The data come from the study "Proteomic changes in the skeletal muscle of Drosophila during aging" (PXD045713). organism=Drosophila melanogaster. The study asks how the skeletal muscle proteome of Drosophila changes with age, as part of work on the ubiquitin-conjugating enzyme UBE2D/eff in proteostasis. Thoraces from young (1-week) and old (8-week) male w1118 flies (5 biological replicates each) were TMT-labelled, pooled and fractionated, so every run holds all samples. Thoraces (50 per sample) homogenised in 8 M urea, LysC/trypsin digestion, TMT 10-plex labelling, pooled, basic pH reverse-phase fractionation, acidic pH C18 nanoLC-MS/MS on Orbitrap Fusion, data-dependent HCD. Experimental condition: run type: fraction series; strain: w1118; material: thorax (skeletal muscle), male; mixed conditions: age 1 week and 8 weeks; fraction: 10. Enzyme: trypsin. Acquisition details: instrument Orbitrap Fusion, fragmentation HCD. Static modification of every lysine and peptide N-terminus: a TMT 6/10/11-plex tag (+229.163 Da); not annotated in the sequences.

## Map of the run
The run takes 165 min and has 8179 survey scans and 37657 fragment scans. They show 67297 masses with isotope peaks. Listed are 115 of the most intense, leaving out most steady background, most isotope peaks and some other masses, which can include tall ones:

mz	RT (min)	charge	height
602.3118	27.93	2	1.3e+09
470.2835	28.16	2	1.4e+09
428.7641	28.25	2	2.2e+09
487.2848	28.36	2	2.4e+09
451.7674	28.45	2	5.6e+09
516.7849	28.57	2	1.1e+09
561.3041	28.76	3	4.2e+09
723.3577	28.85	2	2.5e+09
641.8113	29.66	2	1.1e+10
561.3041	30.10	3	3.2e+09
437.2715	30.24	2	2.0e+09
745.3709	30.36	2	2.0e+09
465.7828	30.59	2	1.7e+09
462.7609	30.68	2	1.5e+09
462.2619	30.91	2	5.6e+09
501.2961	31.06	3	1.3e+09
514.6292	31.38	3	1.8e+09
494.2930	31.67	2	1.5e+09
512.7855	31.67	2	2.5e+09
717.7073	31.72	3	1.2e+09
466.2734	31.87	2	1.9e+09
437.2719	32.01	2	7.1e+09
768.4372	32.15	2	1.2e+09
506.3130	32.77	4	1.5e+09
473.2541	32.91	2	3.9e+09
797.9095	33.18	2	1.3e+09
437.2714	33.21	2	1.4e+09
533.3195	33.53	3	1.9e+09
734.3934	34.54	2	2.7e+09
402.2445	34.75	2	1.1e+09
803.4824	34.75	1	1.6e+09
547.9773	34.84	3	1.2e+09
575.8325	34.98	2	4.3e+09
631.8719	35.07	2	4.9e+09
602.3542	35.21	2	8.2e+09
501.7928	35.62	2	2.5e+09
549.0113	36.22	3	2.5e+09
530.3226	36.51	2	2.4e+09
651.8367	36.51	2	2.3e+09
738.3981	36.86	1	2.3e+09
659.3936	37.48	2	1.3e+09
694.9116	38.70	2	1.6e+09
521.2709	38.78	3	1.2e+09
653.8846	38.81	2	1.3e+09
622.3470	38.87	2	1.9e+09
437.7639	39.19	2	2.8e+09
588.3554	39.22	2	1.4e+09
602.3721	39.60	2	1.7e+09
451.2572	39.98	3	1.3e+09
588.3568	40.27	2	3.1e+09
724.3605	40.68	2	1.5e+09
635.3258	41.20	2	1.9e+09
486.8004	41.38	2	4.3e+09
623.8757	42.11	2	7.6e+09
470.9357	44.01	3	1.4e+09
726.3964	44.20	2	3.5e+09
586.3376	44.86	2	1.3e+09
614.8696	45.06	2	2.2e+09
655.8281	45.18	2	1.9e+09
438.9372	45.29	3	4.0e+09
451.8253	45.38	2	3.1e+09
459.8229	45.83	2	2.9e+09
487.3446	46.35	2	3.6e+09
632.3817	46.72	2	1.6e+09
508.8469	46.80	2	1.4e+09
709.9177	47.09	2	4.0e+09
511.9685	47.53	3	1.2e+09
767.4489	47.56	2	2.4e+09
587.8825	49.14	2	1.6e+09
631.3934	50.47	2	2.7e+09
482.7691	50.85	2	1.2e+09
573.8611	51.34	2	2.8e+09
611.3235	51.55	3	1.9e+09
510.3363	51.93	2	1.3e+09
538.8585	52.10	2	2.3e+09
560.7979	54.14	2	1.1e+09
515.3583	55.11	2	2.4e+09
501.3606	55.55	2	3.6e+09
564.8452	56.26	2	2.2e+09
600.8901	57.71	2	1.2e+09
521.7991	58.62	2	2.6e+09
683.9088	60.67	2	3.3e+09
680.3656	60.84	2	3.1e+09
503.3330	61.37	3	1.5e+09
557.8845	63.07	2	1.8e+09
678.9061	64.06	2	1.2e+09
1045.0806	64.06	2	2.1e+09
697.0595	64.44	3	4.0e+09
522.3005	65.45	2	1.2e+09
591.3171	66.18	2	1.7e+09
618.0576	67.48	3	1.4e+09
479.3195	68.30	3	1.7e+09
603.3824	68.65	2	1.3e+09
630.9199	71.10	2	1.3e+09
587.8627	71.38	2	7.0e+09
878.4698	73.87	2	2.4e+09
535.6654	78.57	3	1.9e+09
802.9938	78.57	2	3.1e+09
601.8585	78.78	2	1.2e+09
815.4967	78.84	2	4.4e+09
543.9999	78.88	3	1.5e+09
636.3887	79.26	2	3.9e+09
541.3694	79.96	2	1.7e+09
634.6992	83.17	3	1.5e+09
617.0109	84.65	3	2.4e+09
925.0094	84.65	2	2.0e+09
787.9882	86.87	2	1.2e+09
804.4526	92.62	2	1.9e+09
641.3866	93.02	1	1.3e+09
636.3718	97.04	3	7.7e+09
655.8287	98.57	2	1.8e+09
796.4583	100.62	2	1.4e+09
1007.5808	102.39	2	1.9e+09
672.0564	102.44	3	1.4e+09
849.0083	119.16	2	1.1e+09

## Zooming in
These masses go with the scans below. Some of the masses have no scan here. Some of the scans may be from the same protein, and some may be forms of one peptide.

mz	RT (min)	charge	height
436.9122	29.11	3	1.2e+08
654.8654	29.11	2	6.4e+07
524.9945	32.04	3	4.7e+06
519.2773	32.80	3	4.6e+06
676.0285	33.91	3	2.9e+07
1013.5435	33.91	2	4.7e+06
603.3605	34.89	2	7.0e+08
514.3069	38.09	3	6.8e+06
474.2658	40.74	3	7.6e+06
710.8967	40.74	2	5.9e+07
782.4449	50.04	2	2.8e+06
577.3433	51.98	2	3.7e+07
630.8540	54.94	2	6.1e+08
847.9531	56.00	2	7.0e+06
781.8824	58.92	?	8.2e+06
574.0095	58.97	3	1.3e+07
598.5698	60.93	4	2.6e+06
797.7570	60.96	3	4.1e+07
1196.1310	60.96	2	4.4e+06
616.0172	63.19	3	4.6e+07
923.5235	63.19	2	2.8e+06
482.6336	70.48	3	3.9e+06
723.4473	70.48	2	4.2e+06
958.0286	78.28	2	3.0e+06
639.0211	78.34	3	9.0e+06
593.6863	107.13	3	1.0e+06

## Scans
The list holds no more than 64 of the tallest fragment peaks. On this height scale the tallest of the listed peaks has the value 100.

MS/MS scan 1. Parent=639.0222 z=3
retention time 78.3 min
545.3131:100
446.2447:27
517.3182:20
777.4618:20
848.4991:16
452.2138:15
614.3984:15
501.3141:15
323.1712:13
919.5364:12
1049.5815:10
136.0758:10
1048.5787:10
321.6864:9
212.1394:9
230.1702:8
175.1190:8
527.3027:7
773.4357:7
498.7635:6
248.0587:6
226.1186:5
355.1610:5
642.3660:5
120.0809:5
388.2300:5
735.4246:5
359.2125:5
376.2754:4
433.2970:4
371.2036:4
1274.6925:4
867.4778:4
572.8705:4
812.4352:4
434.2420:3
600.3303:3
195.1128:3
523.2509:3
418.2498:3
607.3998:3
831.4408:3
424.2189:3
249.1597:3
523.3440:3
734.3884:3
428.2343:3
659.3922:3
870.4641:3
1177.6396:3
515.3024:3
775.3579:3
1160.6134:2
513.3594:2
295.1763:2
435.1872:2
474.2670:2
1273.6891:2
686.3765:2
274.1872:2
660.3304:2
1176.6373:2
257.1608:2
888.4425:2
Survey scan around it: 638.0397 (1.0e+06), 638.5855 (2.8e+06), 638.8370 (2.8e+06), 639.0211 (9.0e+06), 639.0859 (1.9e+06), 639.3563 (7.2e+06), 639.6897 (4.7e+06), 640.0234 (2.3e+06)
Proposed peptide: ESVPPQEAAYIINVR [99%]
Protein: Fasciclin-3 (Fas3, P15278)
Ions assigned: imm(Y) 136.0758, y1 175.1190, int. PP 195.1128, int. PQ 226.1186, cleaved tag 230.1702, y2-17 257.1608, y2 274.1872, int. PPQ 323.1712, int. PQE 355.1610, b1 359.2125, y3-17 371.2036, y3 388.2300, a2 418.2498, b2-18 428.2343, int. EAAY 435.1872, b2 446.2447, int. PPQE 452.2138, y4 501.3141, a3 517.3182, int. PPQEA 523.2509, b3-18 527.3027, b3 545.3131, y5 614.3984, b4 642.3660, y6 777.4618, y7 848.4991, b6 867.4778, y8 919.5364, y9 1048.5787, y9 M+1 1049.5815, y10 1176.6373, y10 M+1 1177.6396, y11 1273.6891

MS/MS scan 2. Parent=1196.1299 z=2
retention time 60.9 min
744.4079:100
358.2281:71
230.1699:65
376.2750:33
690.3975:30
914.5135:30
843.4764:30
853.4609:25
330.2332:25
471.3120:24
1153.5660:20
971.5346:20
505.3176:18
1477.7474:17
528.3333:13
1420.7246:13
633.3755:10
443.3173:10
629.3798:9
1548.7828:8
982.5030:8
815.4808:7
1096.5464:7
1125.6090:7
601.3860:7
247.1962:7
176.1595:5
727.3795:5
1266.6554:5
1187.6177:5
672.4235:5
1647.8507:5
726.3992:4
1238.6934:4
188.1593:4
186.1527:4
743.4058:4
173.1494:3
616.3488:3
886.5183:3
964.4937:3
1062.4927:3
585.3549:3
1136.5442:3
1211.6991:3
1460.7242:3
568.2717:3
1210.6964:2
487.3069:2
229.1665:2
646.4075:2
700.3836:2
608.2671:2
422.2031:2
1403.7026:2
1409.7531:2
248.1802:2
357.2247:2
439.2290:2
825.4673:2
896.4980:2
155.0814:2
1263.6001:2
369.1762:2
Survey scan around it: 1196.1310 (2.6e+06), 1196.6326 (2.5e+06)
Proposed peptide: QIGTDVAGPGLGNEYGQEK [99%]
Protein: Innexin inx3 (Inx3, Q9VAS7)
Ions assigned: int. GP 155.0814, cleaved tag 230.1699, a1 330.2332, b1 358.2281, y1 376.2750, int. PGLGN 439.2290, a2 443.3173, b2 471.3120, y2-18 487.3069, y2 505.3176, b3 528.3333, int. PGLGNE 568.2717, a4 601.3860, y3-17 616.3488, b4 629.3798, y3 633.3755, y4 690.3975, b5-18 726.3992, b5-17 727.3795, b5 744.4079, a6 815.4808, b6-18 825.4673, b6 843.4764, y5 853.4609, a7 886.5183, b7-18 896.4980, b7 914.5135, y6-18 964.4937, b8 971.5346, y6 982.5030, y7 1096.5464, b10 1125.6090, y8-17 1136.5442, y8 1153.5660, p-17^2 1187.6177, a11 1210.6964, a11 M+1 1211.6991, b11 1238.6934, y9 1266.6554, y11-17 1403.7026, b13 1409.7531, y11 1420.7246, y12-17 1460.7242, y12 1477.7474, y13 1548.7828, y14 1647.8507

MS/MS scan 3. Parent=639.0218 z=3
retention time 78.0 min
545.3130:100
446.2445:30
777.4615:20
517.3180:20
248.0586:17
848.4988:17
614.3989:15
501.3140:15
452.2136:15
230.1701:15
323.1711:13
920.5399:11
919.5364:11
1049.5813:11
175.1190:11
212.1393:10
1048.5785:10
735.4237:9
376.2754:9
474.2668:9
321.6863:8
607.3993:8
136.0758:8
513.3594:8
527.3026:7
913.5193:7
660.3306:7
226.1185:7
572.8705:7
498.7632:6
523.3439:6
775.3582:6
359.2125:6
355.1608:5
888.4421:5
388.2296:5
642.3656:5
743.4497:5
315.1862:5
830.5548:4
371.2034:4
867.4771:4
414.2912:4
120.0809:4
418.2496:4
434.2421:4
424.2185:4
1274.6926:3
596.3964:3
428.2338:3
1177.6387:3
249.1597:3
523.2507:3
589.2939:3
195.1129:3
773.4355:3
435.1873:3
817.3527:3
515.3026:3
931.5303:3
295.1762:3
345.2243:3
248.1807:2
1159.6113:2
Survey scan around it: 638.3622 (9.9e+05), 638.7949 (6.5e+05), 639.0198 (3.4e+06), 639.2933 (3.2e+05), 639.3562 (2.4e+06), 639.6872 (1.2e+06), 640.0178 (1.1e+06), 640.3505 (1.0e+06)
The same precursor as scan 1 and at about the same time. The peaks in common include scan 1's y1, y3, y4, y5, y6, y7, y8 and y9.
Proposed peptide: ESVPPQEAAYIINVR [99%]
Protein: Fasciclin-3 (Fas3, P15278)
Ions assigned: imm(Y) 136.0758, y1 175.1190, int. PP 195.1129, int. PQ 226.1185, cleaved tag 230.1701, int. PPQ 323.1711, int. PQE 355.1608, b1 359.2125, y3-17 371.2034, y3 388.2296, a2 418.2496, b2-18 428.2338, int. EAAY 435.1873, b2 446.2445, int. PPQE 452.2136, y4 501.3140, a3 517.3180, int. PPQEA 523.2507, b3-18 527.3026, b3 545.3130, y5 614.3989, b4 642.3656, y6 777.4615, y7 848.4988, b6 867.4771, y8 919.5364, y8 M+1 920.5399, y9 1048.5785, y9 M+1 1049.5813, y10-17 1159.6113

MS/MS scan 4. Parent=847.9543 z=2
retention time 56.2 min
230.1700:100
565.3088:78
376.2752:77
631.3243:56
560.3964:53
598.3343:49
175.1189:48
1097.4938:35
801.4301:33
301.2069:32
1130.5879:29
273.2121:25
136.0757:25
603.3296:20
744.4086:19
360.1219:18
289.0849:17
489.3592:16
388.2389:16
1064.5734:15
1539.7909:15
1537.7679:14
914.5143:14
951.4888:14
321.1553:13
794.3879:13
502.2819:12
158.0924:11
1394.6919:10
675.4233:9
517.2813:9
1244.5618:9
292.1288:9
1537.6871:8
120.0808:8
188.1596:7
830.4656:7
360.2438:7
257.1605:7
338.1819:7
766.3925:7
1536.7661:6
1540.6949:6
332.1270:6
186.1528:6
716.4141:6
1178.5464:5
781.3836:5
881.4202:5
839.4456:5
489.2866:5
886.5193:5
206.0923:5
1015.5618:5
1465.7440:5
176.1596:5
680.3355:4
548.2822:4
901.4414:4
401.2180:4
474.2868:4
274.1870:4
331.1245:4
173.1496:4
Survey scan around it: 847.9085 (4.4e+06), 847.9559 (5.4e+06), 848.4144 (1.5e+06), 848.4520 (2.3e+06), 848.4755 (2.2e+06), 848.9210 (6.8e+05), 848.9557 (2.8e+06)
Proposed peptide: ASNELGLTDYQVR [90%]
Protein: Fasciclin-3 (Fas3, P15278)
Ions assigned: imm(Y) 136.0757, y1-17 158.0924, y1 175.1189, cleaved tag 230.1700, y2-17 257.1605, a1 273.2121, y2 274.1870, int. YQ 292.1288, b1 301.2069, int. SNE 331.1245, a2 360.2438, b2 388.2389, a3 474.2868, b3 502.2819, y4-17 548.2822, y4 565.3088, a4 603.3296, b4 631.3243, y5 680.3355, a5 716.4141, b5 744.4086, y6 781.3836, b6 801.4301, a7 886.5193, b7 914.5143, y8 951.4888, b8 1015.5618, y9 1064.5734, b9 1130.5879, y12 1394.6919
Probably co-isolated: ASENYSTDFIYR (2+), giving y2 338.1819, b3 517.2813, y4 598.3343, b5 794.3879, b6 881.4202, y7 901.4414, b8 1097.4938, y9 1178.5464, b9 1244.5618

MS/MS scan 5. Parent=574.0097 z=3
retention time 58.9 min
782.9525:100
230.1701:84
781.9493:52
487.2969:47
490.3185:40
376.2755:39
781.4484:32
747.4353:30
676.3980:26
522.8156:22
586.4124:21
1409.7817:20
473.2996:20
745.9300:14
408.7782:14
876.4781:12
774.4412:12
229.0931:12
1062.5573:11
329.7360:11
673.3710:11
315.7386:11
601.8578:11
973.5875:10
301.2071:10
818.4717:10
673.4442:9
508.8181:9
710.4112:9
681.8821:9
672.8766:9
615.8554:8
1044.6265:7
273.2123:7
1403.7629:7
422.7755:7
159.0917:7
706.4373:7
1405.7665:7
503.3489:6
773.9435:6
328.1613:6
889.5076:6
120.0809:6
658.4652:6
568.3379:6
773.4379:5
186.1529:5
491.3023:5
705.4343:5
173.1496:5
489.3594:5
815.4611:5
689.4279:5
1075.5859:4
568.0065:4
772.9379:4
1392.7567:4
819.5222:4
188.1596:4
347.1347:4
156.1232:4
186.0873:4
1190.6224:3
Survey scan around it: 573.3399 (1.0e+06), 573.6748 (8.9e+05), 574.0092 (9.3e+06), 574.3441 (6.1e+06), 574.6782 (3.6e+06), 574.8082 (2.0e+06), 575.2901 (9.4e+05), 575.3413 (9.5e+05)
Proposed peptide: AKWEAWNK [99%]
Protein: Acyl-CoA-binding protein homolog (Acbp2, P42281)
Ions assigned: imm(W) 159.0917, cleaved tag 230.1701, a1 273.2123, b1 301.2071, b2^2 329.7360, y1 376.2755, b3^2 422.7755, b4^2 487.2969, y2 490.3185, b5^2 522.8156, p-18^3 568.0065, p-17^3 568.3379, b6^2 615.8554, b2 658.4652, b7^2 672.8766, y3 676.3980, y7^2 710.4112, y4 747.4353, y5 876.4781, b4 973.5875, b5 1044.6265, y6 1062.5573

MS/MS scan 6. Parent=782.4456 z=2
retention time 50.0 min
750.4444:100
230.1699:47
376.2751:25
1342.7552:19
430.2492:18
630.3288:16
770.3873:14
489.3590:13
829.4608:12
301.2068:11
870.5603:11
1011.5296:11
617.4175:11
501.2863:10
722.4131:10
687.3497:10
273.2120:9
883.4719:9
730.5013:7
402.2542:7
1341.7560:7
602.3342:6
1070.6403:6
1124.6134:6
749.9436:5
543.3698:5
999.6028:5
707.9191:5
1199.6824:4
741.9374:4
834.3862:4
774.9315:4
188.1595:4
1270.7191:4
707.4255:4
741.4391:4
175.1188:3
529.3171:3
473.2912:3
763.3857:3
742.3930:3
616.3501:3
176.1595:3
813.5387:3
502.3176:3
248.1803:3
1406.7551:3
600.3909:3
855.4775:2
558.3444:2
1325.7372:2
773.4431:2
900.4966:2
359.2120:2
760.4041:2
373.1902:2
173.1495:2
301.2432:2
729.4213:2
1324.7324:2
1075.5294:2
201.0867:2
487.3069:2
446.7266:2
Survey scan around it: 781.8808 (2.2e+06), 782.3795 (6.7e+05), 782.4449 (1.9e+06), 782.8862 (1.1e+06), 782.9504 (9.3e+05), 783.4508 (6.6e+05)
Proposed peptide: AEAEGM[+15.9949]IQLK [99%]
Protein: Phosphoserine aminotransferase (Psat, Q9VAN0)
Ions assigned: cleaved tag 230.1699, a1 273.2120, b1 301.2068, y1 376.2751, a2 402.2542, b2 430.2492, a3 473.2912, y2 489.3590, b3 501.2863, y3-17 600.3909, a4 602.3342, y3 617.4175, b4 630.3288, b5 687.3497, y4 730.5013, p-64^2 750.4444, b6-64 770.3873, p-18^2 773.4431, y5-64 813.5387, b6 834.3862, y6-64 870.5603, b7-64 883.4719, y7-64 999.6028, b8-64 1011.5296, y8-64 1070.6403, b8 1075.5294, b9-64 1124.6134, y9-64 1199.6824

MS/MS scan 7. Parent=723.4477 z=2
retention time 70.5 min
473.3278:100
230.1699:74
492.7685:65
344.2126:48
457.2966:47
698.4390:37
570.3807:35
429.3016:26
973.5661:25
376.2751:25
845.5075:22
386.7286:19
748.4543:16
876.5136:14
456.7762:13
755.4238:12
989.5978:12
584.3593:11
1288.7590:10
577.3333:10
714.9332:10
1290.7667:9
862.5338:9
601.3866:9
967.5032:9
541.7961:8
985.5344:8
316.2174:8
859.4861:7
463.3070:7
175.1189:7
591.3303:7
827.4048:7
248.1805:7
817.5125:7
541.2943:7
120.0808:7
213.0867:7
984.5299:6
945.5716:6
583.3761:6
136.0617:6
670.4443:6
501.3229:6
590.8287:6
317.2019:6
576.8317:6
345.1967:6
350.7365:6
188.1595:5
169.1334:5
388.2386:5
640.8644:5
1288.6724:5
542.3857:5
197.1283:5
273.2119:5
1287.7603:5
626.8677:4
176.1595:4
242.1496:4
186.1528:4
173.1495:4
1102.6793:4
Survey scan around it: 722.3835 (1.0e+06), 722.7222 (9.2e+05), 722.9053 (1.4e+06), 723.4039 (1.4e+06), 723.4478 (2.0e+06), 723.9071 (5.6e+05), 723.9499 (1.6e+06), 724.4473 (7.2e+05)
Proposed peptide: NIIQFQPK [99%]
Protein: Tyrosine-protein phosphatase 99A (Ptp99A, P35832)
Ions assigned: imm(F) 120.0808, cleaved tag 230.1699, int. IQ 242.1496, a1 316.2174, b1 344.2126, y1 376.2751, a2 429.3016, b2 457.2966, y2 473.3278, a3 542.3857, b3 570.3807, y3-18 583.3761, y3-17 584.3593, y3 601.3866, a4 670.4443, b4 698.4390, p-17^2 714.9332, y4 748.4543, a5 817.5125, b5 845.5075, y5-17 859.4861, y5 876.5136, a6 945.5716, b6 973.5661, y6 989.5978, y7 1102.6793

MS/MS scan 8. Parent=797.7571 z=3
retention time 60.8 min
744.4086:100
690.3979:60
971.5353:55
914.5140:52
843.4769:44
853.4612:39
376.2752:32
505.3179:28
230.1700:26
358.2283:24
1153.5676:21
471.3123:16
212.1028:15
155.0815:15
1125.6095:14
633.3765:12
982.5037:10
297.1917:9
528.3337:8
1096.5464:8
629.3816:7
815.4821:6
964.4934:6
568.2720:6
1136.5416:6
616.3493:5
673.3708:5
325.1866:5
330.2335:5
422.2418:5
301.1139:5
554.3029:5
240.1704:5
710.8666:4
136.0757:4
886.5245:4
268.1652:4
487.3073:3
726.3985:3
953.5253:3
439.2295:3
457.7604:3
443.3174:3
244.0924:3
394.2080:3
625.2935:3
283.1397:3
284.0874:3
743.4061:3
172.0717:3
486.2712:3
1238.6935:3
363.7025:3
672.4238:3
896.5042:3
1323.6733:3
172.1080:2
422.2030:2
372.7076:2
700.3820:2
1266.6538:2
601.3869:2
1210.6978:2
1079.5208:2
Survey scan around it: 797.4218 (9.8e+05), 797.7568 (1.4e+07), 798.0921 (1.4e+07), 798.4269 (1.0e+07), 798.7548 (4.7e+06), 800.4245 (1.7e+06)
Same neutral mass as scan 2, in a different charge state and at about the same time. Shared peaks include scan 2's y2, y3, y4, y5, y6, y7, y8 and y9.
Proposed peptide: QIGTDVAGPGLGNEYGQEK [99%]
Protein: Innexin inx3 (Inx3, Q9VAS7)
Ions assigned: imm(Y) 136.0757, int. GP 155.0815, int. GN 172.0717, int. GPG 212.1028, cleaved tag 230.1700, int. NE 244.0924, int. PGL 268.1652, int. AGPG 283.1397, int. GNE 301.1139, int. VAGP 325.1866, a1 330.2335, b1 358.2283, y1 376.2752, int. PGLGN 439.2295, a2 443.3174, b2 471.3123, y2-18 487.3073, y2 505.3179, b3 528.3337, int. PGLGNE 568.2720, a4 601.3869, y3-17 616.3493, b4 629.3816, y3 633.3765, y4-17 673.3708, y4 690.3979, y11^2 710.8666, b5-18 726.3985, b5 744.4086, a6 815.4821, b6 843.4769, y5 853.4612, a7 886.5245, b7-18 896.5042, b7 914.5140, b8-18 953.5253, y6-18 964.4934, b8 971.5353, y6 982.5037, y7-17 1079.5208, y7 1096.5464, b10 1125.6095, y8-17 1136.5416, y8 1153.5676, a11 1210.6978, b11 1238.6935, y9 1266.6538, y10 1323.6733

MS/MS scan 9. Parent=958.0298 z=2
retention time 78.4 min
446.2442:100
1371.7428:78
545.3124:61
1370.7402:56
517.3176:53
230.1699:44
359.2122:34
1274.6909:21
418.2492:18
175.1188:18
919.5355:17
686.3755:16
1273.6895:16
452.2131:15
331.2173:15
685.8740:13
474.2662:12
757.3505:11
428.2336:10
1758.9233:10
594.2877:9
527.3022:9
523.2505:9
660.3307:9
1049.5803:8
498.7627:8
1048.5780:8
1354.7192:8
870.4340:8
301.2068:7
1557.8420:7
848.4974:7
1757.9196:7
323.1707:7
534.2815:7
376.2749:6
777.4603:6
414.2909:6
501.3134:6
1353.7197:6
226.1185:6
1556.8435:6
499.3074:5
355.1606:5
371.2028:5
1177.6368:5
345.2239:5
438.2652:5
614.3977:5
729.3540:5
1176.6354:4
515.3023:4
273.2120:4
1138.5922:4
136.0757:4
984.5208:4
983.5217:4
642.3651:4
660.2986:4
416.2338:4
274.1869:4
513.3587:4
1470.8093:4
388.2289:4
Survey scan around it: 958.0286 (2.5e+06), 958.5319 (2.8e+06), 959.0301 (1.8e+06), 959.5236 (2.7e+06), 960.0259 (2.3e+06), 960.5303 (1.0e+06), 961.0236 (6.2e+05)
The same neutral mass as scan 1, at another charge and at about the same time. Shared peaks include that scan's y4, y5, y6, y7, y8, y9, y10 and y11.
Proposed peptide: ESVPPQEAAYIINVR [99%]
Protein: Fasciclin-3 (Fas3, P15278)
Ions assigned: imm(Y) 136.0757, y1 175.1188, int. PQ 226.1185, cleaved tag 230.1699, y2 274.1869, int. PPQ 323.1707, a1 331.2173, int. PQE 355.1606, b1 359.2122, y3-17 371.2028, y3 388.2289, a2 418.2492, b2-18 428.2336, b2 446.2442, int. PPQE 452.2131, y4 501.3134, a3 517.3176, int. PPQEA 523.2505, b3-18 527.3022, b3 545.3124, int. PPQEAA 594.2877, y5 614.3977, b4 642.3651, int. PQEAAY 660.2986, y12^2 685.8740, y12^2 M+1 686.3755, y6 777.4603, y7 848.4974, y8 919.5355, y9 1048.5780, y9 M+1 1049.5803, b9 1138.5922, y10 1176.6354, y10 M+1 1177.6368, y11 1273.6895, y11 M+1 1274.6909, y12-17 1353.7197, y12-17 M+1 1354.7192, y12 1370.7402, y12 M+1 1371.7428, y14 1556.8435, y14 M+1 1557.8420

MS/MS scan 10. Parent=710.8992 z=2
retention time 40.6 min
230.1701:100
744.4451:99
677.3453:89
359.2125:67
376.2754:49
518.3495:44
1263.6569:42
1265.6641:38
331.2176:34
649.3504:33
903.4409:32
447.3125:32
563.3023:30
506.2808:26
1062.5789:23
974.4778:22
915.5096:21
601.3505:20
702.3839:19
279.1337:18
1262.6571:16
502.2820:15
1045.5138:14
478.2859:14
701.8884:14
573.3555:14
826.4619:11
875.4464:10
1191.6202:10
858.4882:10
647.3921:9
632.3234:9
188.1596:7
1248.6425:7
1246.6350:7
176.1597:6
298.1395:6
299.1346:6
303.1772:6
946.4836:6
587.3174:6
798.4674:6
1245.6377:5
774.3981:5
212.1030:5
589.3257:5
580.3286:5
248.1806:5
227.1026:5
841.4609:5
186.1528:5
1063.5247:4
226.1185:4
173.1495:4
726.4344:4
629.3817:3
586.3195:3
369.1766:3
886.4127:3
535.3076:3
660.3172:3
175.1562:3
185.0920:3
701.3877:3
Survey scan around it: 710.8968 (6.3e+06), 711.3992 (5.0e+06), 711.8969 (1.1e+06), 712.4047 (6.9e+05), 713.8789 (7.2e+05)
Proposed peptide: EFGNPEAAK [90%]
Protein: GH10306p (Dmel\CG5577, Q8SXC0)
Ions assigned: int. NP 212.1030, int. PE 227.1026, cleaved tag 230.1701, int. PEA 298.1395, a1 331.2176, b1 359.2125, int. PEAA 369.1766, y1 376.2754, y2 447.3125, a2 478.2859, b2 506.2808, y3 518.3495, a3 535.3076, b3 563.3023, y4-18 629.3817, y4 647.3921, a4 649.3504, b4-17 660.3172, b4 677.3453, p-18^2 701.8884, p-17^2 702.3839, y5-18 726.4344, y5 744.4451, b5 774.3981, y6-17 841.4609, y6 858.4882, a6 875.4464, b6-17 886.4127, b6 903.4409, y7 915.5096, a7 946.4836, b7 974.4778, b8 1045.5138, y8 1062.5789

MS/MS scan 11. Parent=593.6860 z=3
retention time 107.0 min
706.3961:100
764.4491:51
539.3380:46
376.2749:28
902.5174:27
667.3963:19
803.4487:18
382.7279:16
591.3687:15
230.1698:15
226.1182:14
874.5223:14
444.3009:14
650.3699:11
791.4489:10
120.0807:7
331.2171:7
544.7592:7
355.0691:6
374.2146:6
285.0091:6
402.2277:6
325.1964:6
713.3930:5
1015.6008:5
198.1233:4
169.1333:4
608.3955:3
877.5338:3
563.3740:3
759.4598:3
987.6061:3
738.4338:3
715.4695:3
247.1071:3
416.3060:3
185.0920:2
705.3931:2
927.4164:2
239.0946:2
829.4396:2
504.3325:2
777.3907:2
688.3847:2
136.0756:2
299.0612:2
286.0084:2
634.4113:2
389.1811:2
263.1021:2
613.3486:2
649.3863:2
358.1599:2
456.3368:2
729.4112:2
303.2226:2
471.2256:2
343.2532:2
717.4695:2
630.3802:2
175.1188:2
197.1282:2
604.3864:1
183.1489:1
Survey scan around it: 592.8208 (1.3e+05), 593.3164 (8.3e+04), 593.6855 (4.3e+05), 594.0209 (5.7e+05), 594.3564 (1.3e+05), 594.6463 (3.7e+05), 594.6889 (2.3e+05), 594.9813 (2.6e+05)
Proposed peptide: TLFDPVLPQYK [99%]
Protein: LD37279p (Dmel\CG8032, Q9VHN8)
Ions assigned: imm(F) 120.0807, imm(Y) 136.0756, int. PV-28 169.1333, int. PV 197.1282, int. PQ-28 198.1233, int. PQ 226.1182, cleaved tag 230.1698, int. FD 263.1021, a1 303.2226, b1 331.2171, y4-17^2 374.2146, y1 376.2749, y4^2 382.7279, int. PQY 389.1811, a2 416.3060, b2 444.3009, y2 539.3380, a3 563.3740, b3 591.3687, y3-18 649.3863, y3-17 650.3699, y3 667.3963, b4-18 688.3847, b4 706.3961, y4 764.4491, b5 803.4487, a6 874.5223, y5 877.5338, b6 902.5174, a7 987.6061, b7 1015.6008

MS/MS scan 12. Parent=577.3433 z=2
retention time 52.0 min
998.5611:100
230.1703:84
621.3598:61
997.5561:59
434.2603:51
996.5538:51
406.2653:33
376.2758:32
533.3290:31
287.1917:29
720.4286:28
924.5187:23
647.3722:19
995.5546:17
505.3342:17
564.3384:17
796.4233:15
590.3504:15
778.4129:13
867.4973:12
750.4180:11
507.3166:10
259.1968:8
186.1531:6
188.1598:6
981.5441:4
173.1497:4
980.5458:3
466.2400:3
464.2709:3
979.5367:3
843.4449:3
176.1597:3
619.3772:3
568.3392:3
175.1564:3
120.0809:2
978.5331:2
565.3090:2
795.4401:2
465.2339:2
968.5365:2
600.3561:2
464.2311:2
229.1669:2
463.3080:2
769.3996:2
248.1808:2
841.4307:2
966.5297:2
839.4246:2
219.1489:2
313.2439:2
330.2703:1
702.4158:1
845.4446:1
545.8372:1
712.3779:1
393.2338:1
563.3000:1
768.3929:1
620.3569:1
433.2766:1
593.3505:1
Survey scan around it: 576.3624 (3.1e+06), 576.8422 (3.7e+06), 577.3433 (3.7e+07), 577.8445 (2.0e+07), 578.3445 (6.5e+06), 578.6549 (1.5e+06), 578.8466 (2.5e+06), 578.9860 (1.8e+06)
Proposed peptide: GFVGGMK [99%]
Protein: BcDNA.GH02220 (OXA1L, Q9Y171)
Ions assigned: imm(F) 120.0809, cleaved tag 230.1703, a1 259.1968, b1 287.1917, y1 376.2758, a2 406.2653, b2 434.2603, a3 505.3342, y2 507.3166, b3 533.3290, y3 564.3384, p-18^2 568.3392, b4 590.3504, a5 619.3772, y4 621.3598, b5 647.3722, y5 720.4286, a6 750.4180, b6 778.4129, y6 867.4973

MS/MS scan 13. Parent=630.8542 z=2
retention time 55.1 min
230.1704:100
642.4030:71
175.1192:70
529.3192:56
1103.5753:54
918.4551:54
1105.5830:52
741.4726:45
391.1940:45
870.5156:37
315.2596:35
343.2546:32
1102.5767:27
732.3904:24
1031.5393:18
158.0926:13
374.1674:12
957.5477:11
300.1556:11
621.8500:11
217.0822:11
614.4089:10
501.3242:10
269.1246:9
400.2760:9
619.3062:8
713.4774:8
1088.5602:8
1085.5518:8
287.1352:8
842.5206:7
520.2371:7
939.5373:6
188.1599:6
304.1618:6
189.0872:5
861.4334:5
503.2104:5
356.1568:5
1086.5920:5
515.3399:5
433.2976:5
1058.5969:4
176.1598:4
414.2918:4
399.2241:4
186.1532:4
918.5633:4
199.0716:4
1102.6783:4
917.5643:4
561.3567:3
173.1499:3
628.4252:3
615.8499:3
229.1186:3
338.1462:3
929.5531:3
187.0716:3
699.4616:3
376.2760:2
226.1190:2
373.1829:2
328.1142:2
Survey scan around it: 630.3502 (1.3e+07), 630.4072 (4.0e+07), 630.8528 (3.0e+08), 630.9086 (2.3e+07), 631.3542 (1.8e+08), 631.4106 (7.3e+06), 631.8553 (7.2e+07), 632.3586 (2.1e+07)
Proposed peptide: IGELVESER [99%]
Protein: Cytochrome b5 (Cyt-b5, Q9V4N3)
Ions assigned: y1-17 158.0926, y1 175.1192, int. GE 187.0716, int. ES-28 189.0872, int. ES-18 199.0716, int. ES 217.0822, int. VE 229.1186, cleaved tag 230.1704, y2-17 287.1352, int. GEL 300.1556, y2 304.1618, a1 315.2596, b1 343.2546, y3-18 373.1829, y3-17 374.1674, y3 391.1940, int. GELV 399.2241, b2 400.2760, a3 501.3242, y4-17 503.2104, y4 520.2371, b3 529.3192, a4 614.4089, y5 619.3062, p-18^2 621.8500, b4 642.4030, a5 713.4774, y6 732.3904, b5 741.4726, a6 842.5206, y7 861.4334, b6 870.5156, y8 918.4551, a7 929.5531, b7-18 939.5373, b7 957.5477, a8 1058.5969, b8 1086.5920

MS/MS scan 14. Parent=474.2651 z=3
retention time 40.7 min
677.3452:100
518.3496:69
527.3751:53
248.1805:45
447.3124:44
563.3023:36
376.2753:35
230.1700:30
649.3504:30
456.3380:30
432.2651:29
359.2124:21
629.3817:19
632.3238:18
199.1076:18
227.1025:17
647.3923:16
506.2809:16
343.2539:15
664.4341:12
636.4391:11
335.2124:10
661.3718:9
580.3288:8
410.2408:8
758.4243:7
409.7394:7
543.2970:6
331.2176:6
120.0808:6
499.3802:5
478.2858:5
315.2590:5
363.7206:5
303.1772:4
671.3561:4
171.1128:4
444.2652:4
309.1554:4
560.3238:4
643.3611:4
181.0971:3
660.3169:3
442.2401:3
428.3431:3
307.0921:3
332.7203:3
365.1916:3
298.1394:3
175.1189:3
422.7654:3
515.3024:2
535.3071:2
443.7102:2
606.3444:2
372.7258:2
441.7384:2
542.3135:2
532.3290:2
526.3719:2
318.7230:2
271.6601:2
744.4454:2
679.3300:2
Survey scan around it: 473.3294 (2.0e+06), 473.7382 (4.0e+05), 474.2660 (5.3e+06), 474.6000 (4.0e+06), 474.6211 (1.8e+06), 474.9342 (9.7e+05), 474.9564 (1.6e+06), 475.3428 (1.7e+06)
The same neutral mass as scan 10, at another charge and at about the same time. Recurring here: that scan's b2, b3, b4, y1, y2, y3, y4 and y5.
Proposed peptide: EFGNPEAAK [99%]
Protein: GH10306p (Dmel\CG5577, Q8SXC0)
Ions assigned: imm(F) 120.0808, int. PE-28 199.1076, int. PE 227.1025, cleaved tag 230.1700, int. PEA 298.1394, a1 331.2176, b1 359.2124, y5-18^2 363.7206, y5^2 372.7258, y1 376.2753, y2 447.3124, a2 478.2858, b2 506.2809, y3 518.3496, a3 535.3071, b3 563.3023, y4-18 629.3817, y4 647.3923, a4 649.3504, b4-17 660.3169, b4 677.3452, y5 744.4454

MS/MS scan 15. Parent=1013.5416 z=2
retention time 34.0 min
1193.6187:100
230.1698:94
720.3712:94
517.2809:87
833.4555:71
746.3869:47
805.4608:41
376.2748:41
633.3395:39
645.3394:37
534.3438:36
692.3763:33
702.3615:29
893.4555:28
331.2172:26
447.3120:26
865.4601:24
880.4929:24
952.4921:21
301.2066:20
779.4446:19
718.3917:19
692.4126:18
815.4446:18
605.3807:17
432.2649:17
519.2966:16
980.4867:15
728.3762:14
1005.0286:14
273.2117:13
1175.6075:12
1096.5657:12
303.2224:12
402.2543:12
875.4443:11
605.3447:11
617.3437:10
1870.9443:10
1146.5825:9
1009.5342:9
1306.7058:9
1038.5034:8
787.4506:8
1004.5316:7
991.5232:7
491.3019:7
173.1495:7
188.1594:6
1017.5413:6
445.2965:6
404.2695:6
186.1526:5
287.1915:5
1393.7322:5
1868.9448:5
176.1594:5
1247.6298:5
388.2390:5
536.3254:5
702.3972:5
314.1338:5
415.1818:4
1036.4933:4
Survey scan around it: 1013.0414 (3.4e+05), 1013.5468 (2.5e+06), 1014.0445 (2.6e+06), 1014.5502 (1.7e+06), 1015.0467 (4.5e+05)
Proposed peptide: TTSNSLPSETSSASAK [99%]
Protein: LD42063p (Dmel\CG1636, Q9W3G7)
Ions assigned: cleaved tag 230.1698, a1 303.2224, int. PSE 314.1338, b1 331.2172, y1 376.2748, a2 404.2695, int. PSET 415.1818, b2 432.2649, y2 447.3120, a3 491.3019, b3 519.2966, y3 534.3438, a4 605.3447, y4 605.3807, b4 633.3395, y11-17^2 645.3394, a5 692.3763, y5 692.4126, b5-18 702.3615, b5 720.3712, y6 779.4446, a6 805.4608, b6-18 815.4446, b6 833.4555, y7 880.4929, y8-18 991.5232, p-18^2 1004.5316, p-17^2 1005.0286, y8 1009.5342, b8 1017.5413, y9 1096.5657, b9 1146.5825, y10-18 1175.6075, y10 1193.6187, b10 1247.6298, y11 1306.7058, y12 1393.7322

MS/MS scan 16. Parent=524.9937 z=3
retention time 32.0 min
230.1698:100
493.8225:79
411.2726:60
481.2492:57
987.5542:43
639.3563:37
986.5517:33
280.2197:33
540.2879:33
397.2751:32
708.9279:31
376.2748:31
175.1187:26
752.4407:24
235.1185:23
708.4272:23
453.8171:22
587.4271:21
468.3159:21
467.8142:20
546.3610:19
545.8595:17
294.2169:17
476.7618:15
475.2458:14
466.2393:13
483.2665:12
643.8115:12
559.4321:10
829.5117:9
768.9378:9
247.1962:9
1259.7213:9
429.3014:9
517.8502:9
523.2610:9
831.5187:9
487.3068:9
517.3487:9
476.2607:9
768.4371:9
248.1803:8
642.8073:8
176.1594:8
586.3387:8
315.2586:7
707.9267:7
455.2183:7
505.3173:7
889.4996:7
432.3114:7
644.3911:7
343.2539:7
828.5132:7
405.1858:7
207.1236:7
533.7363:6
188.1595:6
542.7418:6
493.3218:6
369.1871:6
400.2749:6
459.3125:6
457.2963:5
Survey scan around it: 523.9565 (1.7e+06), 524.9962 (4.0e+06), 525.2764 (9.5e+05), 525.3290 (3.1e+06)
Proposed peptide: KPHLVGPPNR [99%]
Protein: Hadley, isoform B (hdly, A8JR58)
Ions assigned: y1 175.1187, cleaved tag 230.1698, b1^2 294.2169, y3-17 369.1871, b3^2 411.2726, y4-17 466.2393, b4^2 467.8142, b4^2 M+1 468.3159, y4 483.2665, b5^2 517.3487, b5^2 M+1 517.8502, y5-17 523.2610, y5 540.2879, b6^2 545.8595, b6^2 M+1 546.3610, a1 559.4321, b1 587.4271, y6 639.3563, y7 752.4407, y8 889.4996, y9 986.5517

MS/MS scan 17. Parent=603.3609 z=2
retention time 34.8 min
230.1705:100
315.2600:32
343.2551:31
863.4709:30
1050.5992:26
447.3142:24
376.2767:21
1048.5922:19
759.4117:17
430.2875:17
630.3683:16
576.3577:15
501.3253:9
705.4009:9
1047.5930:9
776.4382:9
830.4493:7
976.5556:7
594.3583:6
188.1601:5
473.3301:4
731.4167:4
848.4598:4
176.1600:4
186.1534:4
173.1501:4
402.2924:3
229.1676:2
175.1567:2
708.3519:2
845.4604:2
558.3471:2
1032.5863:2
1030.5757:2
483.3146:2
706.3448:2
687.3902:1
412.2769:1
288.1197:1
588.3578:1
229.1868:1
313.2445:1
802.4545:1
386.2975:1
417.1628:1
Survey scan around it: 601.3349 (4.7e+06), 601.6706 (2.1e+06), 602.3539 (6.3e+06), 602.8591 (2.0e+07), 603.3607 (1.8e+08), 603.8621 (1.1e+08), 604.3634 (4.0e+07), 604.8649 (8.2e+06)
Proposed peptide: ISAEEAK [50%]; alternatively LSAEEAK [50%]
Protein: Small ribosomal subunit protein eS4 (RpS4, P41042)
Ions assigned, assuming the first: cleaved tag 230.1705, int. SAE 288.1197, a1 315.2600, b1 343.2551, y1 376.2767, a2 402.2924, b2-18 412.2769, int. SAEE 417.1628, b2 430.2875, y2 447.3142, a3 473.3301, b3-18 483.3146, b3 501.3253, y3-18 558.3471, y3 576.3577, p-18^2 594.3583, b4 630.3683, y4-18 687.3902, y4 705.4009, a5 731.4167, b5 759.4117, y5 776.4382, a6 802.4545, b6 830.4493, y6-18 845.4604, y6 863.4709

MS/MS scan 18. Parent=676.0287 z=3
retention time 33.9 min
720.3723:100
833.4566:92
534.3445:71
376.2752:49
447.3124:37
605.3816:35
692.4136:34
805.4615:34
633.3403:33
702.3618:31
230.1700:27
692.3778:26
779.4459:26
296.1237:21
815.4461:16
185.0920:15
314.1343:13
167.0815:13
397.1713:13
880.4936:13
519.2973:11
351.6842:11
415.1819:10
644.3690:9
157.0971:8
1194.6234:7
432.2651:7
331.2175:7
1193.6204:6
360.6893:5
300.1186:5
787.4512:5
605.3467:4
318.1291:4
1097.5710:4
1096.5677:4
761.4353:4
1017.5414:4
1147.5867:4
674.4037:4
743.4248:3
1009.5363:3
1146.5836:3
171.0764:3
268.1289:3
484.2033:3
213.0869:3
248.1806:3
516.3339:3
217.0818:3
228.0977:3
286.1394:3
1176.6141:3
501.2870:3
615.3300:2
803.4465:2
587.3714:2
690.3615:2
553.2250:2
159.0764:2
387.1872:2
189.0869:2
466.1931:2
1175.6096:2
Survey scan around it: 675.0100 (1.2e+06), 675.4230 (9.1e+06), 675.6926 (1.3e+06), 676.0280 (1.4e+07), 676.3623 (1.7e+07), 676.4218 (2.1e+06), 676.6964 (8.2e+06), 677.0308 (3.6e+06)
The same neutral mass as scan 15, in a different charge state and at about the same time. The peaks in common include that scan's y3, y4, y5, y6, y7, y8, y9 and y10.
Proposed peptide: TTSNSLPSETSSASAK [99%]
Protein: LD42063p (Dmel\CG1636, Q9W3G7)
Ions assigned: int. PS-28 157.0971, int. SA 159.0764, int. PS-18 167.0815, int. TS-18 171.0764, int. PS 185.0920, int. TS 189.0869, int. SE 217.0818, cleaved tag 230.1700, int. PSE-18 296.1237, int. SET-18 300.1186, int. PSE 314.1343, int. SET 318.1291, b1 331.2175, y1 376.2752, int. PSET 415.1819, b2 432.2651, y2 447.3124, b3-18 501.2870, y3-18 516.3339, b3 519.2973, y3 534.3445, y4-18 587.3714, a4 605.3467, y4 605.3816, b4-18 615.3300, b4 633.3403, y5-18 674.4037, a5 692.3778, y5 692.4136, b5-18 702.3618, b5 720.3723, y6-18 761.4353, y6 779.4459, a6 805.4615, b6-18 815.4461, b6 833.4566, y7 880.4936, y8 1009.5363, b8 1017.5414, y9 1096.5677, y9 M+1 1097.5710, b9 1146.5836, b9 M+1 1147.5867, y10-18 1175.6096, y10-18 M+1 1176.6141, y10 1193.6204, y10 M+1 1194.6234

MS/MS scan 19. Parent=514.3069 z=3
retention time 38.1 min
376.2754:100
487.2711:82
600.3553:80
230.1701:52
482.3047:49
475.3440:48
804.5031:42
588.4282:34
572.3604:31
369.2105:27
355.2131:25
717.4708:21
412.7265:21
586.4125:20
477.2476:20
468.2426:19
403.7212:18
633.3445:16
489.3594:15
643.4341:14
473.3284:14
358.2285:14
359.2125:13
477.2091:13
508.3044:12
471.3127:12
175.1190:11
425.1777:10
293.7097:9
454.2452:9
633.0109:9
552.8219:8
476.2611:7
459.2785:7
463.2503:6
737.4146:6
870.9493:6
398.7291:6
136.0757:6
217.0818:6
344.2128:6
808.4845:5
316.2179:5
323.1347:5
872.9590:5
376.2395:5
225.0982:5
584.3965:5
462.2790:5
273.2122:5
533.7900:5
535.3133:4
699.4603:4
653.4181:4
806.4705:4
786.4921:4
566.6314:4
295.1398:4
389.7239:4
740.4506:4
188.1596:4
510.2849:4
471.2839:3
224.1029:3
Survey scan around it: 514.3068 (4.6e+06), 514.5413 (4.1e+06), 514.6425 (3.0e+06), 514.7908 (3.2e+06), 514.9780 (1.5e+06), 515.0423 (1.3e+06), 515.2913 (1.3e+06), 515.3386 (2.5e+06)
Proposed peptide: EQIHSELVK [99%]
Protein: KAT8 regulatory NSL complex subunit 2 (dgt1, A0A0B4LHU7)
Ions assigned: int. SE 217.0818, int. HS 225.0982, cleaved tag 230.1701, b1 359.2125, b4^2 369.2105, y1 376.2754, b5-18^2 403.7212, b5^2 412.7265, a2 459.2785, y6-18^2 462.2790, b6-18^2 468.2426, y6^2 471.2839, y2 475.3440, b6^2 477.2476, b2 487.2711, p-18^3 508.3044, b7^2 533.7900, a3 572.3604, y3 588.4282, b3 600.3553, y4-18 699.4603, y4 717.4708, b4 737.4146, y5-18 786.4921, y5 804.5031

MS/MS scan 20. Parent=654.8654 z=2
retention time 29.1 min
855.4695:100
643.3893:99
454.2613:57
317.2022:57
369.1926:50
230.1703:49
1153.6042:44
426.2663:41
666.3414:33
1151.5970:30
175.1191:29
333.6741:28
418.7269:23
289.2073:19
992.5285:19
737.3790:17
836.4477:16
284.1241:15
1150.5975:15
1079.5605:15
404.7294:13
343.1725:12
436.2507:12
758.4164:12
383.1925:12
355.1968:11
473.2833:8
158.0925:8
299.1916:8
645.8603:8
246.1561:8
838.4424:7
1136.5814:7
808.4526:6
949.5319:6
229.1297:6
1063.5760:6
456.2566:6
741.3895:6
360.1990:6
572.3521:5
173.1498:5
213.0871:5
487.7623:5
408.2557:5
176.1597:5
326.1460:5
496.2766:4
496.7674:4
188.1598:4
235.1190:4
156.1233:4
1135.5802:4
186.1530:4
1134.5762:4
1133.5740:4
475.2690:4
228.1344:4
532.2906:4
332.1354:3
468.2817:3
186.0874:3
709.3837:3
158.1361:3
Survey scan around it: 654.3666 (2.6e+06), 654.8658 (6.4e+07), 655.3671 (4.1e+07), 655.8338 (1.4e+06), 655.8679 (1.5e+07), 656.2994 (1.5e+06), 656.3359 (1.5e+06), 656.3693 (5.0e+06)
Proposed peptide: SHPDAVLNAR [99%]
Protein: MIP04709p (CG14439-RA, C3KGN5)
Ions assigned: y1-17 158.0925, y1 175.1191, int. NA 186.0874, int. PD 213.0871, int. LN 228.1344, y2-17 229.1297, cleaved tag 230.1703, int. HP 235.1190, y2 246.1561, int. PDA 284.1241, a1 289.2073, b1 317.2022, y3-17 343.1725, y3 360.1990, b5^2 369.1926, int. PDAV 383.1925, b6^2 418.7269, a2 426.2663, b2-18 436.2507, b2 454.2613, y4-17 456.2566, y4 473.2833, b7^2 475.2690, y9-18^2 487.7623, int. PDAVL 496.2766, y9^2 496.7674, b8^2 532.2906, y5 572.3521, y6 643.3893, p-18^2 645.8603, b4 666.3414, a5 709.3837, b5 737.3790, y7-17 741.3895, y7 758.4164, a6 808.4526, b6 836.4477, y8-17 838.4424, y8 855.4695, b7 949.5319, y9 992.5285, b8 1063.5760

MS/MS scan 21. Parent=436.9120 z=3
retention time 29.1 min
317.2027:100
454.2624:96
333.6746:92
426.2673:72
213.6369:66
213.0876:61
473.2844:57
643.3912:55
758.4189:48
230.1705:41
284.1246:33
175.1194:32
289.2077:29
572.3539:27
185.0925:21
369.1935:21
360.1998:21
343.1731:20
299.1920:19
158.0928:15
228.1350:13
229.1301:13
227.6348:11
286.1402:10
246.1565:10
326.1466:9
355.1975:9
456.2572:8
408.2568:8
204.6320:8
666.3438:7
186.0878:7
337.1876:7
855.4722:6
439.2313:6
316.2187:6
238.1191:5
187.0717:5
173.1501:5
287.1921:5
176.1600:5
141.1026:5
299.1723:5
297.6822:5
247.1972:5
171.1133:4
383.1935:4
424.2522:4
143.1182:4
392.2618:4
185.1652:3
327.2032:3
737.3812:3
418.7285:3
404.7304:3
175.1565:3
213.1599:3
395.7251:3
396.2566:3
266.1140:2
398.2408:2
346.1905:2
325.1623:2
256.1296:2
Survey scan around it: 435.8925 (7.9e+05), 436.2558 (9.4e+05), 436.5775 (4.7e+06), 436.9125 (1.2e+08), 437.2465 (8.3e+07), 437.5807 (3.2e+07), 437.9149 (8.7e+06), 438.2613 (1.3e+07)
Same neutral mass as scan 20, in a different charge state and at about the same time. Shared peaks include that scan's y1, y2, y3, y4, y5, y6, y7 and y8.
Proposed peptide: SHPDAVLNAR [99%]
Protein: MIP04709p (CG14439-RA, C3KGN5)
Ions assigned: int. AV-28 143.1182, y1-17 158.0928, int. AV 171.1133, y1 175.1194, int. PD-28 185.0925, int. VL-28 185.1652, int. NA 186.0878, int. DA 187.0717, int. PD 213.0876, int. VL 213.1599, b2^2 227.6348, int. LN 228.1350, y2-17 229.1301, cleaved tag 230.1705, y2 246.1565, int. PDA 284.1246, int. DAV 286.1402, a1 289.2077, int. LNA 299.1723, b1 317.2027, int. VLN 327.2032, b4^2 333.6746, y3-17 343.1731, y3 360.1998, b5^2 369.1935, int. PDAV 383.1935, int. AVLN 398.2408, b6^2 418.7285, a2 426.2673, b2 454.2624, y4-17 456.2572, y4 473.2844, y5 572.3539, y6 643.3912, b4 666.3438, b5 737.3812, y7 758.4189, y8 855.4722

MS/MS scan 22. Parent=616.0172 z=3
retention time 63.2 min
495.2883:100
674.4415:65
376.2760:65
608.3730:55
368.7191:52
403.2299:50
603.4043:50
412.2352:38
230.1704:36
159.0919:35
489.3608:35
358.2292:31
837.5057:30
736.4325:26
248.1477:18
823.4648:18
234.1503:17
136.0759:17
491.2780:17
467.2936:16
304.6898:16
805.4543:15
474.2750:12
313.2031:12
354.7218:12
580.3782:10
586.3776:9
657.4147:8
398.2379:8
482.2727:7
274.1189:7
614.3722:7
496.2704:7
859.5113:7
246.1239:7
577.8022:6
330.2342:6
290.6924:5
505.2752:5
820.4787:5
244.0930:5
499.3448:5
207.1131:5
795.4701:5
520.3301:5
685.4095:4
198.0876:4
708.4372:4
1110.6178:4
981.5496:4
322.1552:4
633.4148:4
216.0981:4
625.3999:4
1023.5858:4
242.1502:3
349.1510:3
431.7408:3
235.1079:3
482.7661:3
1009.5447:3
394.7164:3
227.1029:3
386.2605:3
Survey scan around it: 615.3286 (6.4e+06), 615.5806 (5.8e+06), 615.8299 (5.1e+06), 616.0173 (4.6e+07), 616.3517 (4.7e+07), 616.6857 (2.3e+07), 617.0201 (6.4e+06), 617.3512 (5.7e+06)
Proposed peptide: QHLQSWYANLK [99%]
Protein: GH02075p (Tspo, Q9VPR1)
Ions assigned: imm(Y) 136.0759, imm(W) 159.0919, int. QS-18 198.0876, int. YA-28 207.1131, int. QS 216.0981, cleaved tag 230.1704, int. YA 235.1079, int. LQ 242.1502, int. SW-28 246.1239, b2^2 248.1477, int. SW 274.1189, b3^2 304.6898, a1 330.2342, int. YAN 349.1510, b1 358.2292, b4^2 368.7191, y1 376.2760, b5-18^2 403.2299, b5^2 412.2352, a2 467.2936, y2 489.3608, b2 495.2883, b6-18^2 496.2704, b6^2 505.2752, b7-18^2 577.8022, a3 580.3782, y3-17 586.3776, y3 603.4043, b3 608.3730, y4-17 657.4147, y4 674.4415, a4 708.4372, b4 736.4325, a5 795.4701, b5-18 805.4543, y5-17 820.4787, b5 823.4648, y5 837.5057, a6 981.5496, b6 1009.5447, y6 1023.5858, y7 1110.6178

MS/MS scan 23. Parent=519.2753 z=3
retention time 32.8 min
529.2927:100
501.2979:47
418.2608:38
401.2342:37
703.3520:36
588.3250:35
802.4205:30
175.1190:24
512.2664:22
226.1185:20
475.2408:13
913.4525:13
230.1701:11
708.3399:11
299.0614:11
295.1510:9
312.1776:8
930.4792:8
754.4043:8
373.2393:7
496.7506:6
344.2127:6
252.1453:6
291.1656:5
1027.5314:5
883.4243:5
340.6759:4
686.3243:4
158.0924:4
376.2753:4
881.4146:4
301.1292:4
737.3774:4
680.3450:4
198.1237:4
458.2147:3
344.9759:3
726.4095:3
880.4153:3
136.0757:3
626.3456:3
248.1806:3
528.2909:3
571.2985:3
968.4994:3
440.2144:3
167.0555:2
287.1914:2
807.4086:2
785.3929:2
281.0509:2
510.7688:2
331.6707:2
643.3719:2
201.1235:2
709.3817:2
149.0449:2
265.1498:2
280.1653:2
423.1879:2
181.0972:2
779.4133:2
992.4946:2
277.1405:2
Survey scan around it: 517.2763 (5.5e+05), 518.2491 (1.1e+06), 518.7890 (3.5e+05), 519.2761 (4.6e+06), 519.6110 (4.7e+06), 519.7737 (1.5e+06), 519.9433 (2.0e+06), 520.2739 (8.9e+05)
Proposed peptide: GGGQPQVDLYHR [99%]
Protein: FI17948p1 (Dmel\CG14411, Q9VY15)
Ions assigned: imm(Y) 136.0757, y1-17 158.0924, y1 175.1190, int. QP-28 198.1237, int. QP 226.1185, cleaved tag 230.1701, b1 287.1914, y2-17 295.1510, int. YH 301.1292, y2 312.1776, b2 344.2127, a3 373.2393, b3 401.2342, int. PQVD 440.2144, y3-17 458.2147, y3 475.2408, a4 501.2979, b4-17 512.2664, b4 529.2927, y4-17 571.2985, y4 588.3250, b5 626.3456, y5-17 686.3243, y5 703.3520, a6 726.4095, b6-17 737.3774, b6 754.4043, y6-17 785.3929, y6 802.4205, y7-17 913.4525, y7 930.4792, b8 968.4994, y8 1027.5314

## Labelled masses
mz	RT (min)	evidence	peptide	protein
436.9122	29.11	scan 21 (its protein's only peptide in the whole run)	SHPDAVLNAR	MIP04709p (C3KGN5) (rests on one peptide)
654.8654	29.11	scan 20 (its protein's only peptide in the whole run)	SHPDAVLNAR	MIP04709p (C3KGN5) (rests on one peptide)
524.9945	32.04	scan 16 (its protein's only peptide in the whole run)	KPHLVGPPNR	hdly (rests on one peptide)
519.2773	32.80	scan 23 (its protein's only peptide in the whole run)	GGGQPQVDLYHR	FI17948p1 (Q9VY15) (rests on one peptide)
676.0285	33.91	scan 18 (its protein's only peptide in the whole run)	TTSNSLPSETSSASAK	LD42063p (Q9W3G7) (rests on one peptide)
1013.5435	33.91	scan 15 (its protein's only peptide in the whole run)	TTSNSLPSETSSASAK	LD42063p (Q9W3G7) (rests on one peptide)
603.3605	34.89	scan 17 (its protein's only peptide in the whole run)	ISAEEAK (I or L uncertain)	RpS4 (rests on one peptide)
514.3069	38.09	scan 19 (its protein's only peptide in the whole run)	EQIHSELVK	dgt1 (rests on one peptide)
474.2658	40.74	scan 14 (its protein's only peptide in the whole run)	EFGNPEAAK	GH10306p (Q8SXC0) (rests on one peptide)
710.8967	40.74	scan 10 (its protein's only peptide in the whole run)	EFGNPEAAK	GH10306p (Q8SXC0) (rests on one peptide)
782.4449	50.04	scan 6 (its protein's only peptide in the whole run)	AEAEGM[+15.9949]IQLK	Psat (rests on one peptide)
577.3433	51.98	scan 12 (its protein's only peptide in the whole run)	GFVGGMK	OXA1L (rests on one peptide)
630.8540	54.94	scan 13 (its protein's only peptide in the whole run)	IGELVESER	Cyt-b5 (rests on one peptide)
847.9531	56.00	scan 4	ASNELGLTDYQVR	Fas3
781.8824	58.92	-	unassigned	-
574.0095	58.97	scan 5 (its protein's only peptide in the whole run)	AKWEAWNK	Acbp2 (rests on one peptide)
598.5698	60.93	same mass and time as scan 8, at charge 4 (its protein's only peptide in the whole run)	QIGTDVAGPGLGNEYGQEK	Inx3 (rests on one peptide)
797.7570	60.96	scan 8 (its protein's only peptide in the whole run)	QIGTDVAGPGLGNEYGQEK	Inx3 (rests on one peptide)
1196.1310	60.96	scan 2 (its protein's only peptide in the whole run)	QIGTDVAGPGLGNEYGQEK	Inx3 (rests on one peptide)
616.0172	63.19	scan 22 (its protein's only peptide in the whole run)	QHLQSWYANLK	Tspo (rests on one peptide)
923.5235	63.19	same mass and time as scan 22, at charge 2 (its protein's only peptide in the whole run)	QHLQSWYANLK	Tspo (rests on one peptide)
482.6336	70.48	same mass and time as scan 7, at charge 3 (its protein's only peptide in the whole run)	NIIQFQPK	Ptp99A (rests on one peptide)
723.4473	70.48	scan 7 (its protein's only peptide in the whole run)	NIIQFQPK	Ptp99A (rests on one peptide)
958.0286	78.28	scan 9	ESVPPQEAAYIINVR	Fas3
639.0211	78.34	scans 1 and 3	ESVPPQEAAYIINVR	Fas3
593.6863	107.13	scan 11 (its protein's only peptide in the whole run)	TLFDPVLPQYK	LD37279p (Q9VHN8) (rests on one peptide)

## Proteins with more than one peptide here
- Scans 1, 3, 4 and 9: 2 peptides of Fasciclin-3 (Fas3, P15278). These scans cover residues 220-234 and 321-333 of its 508 residues.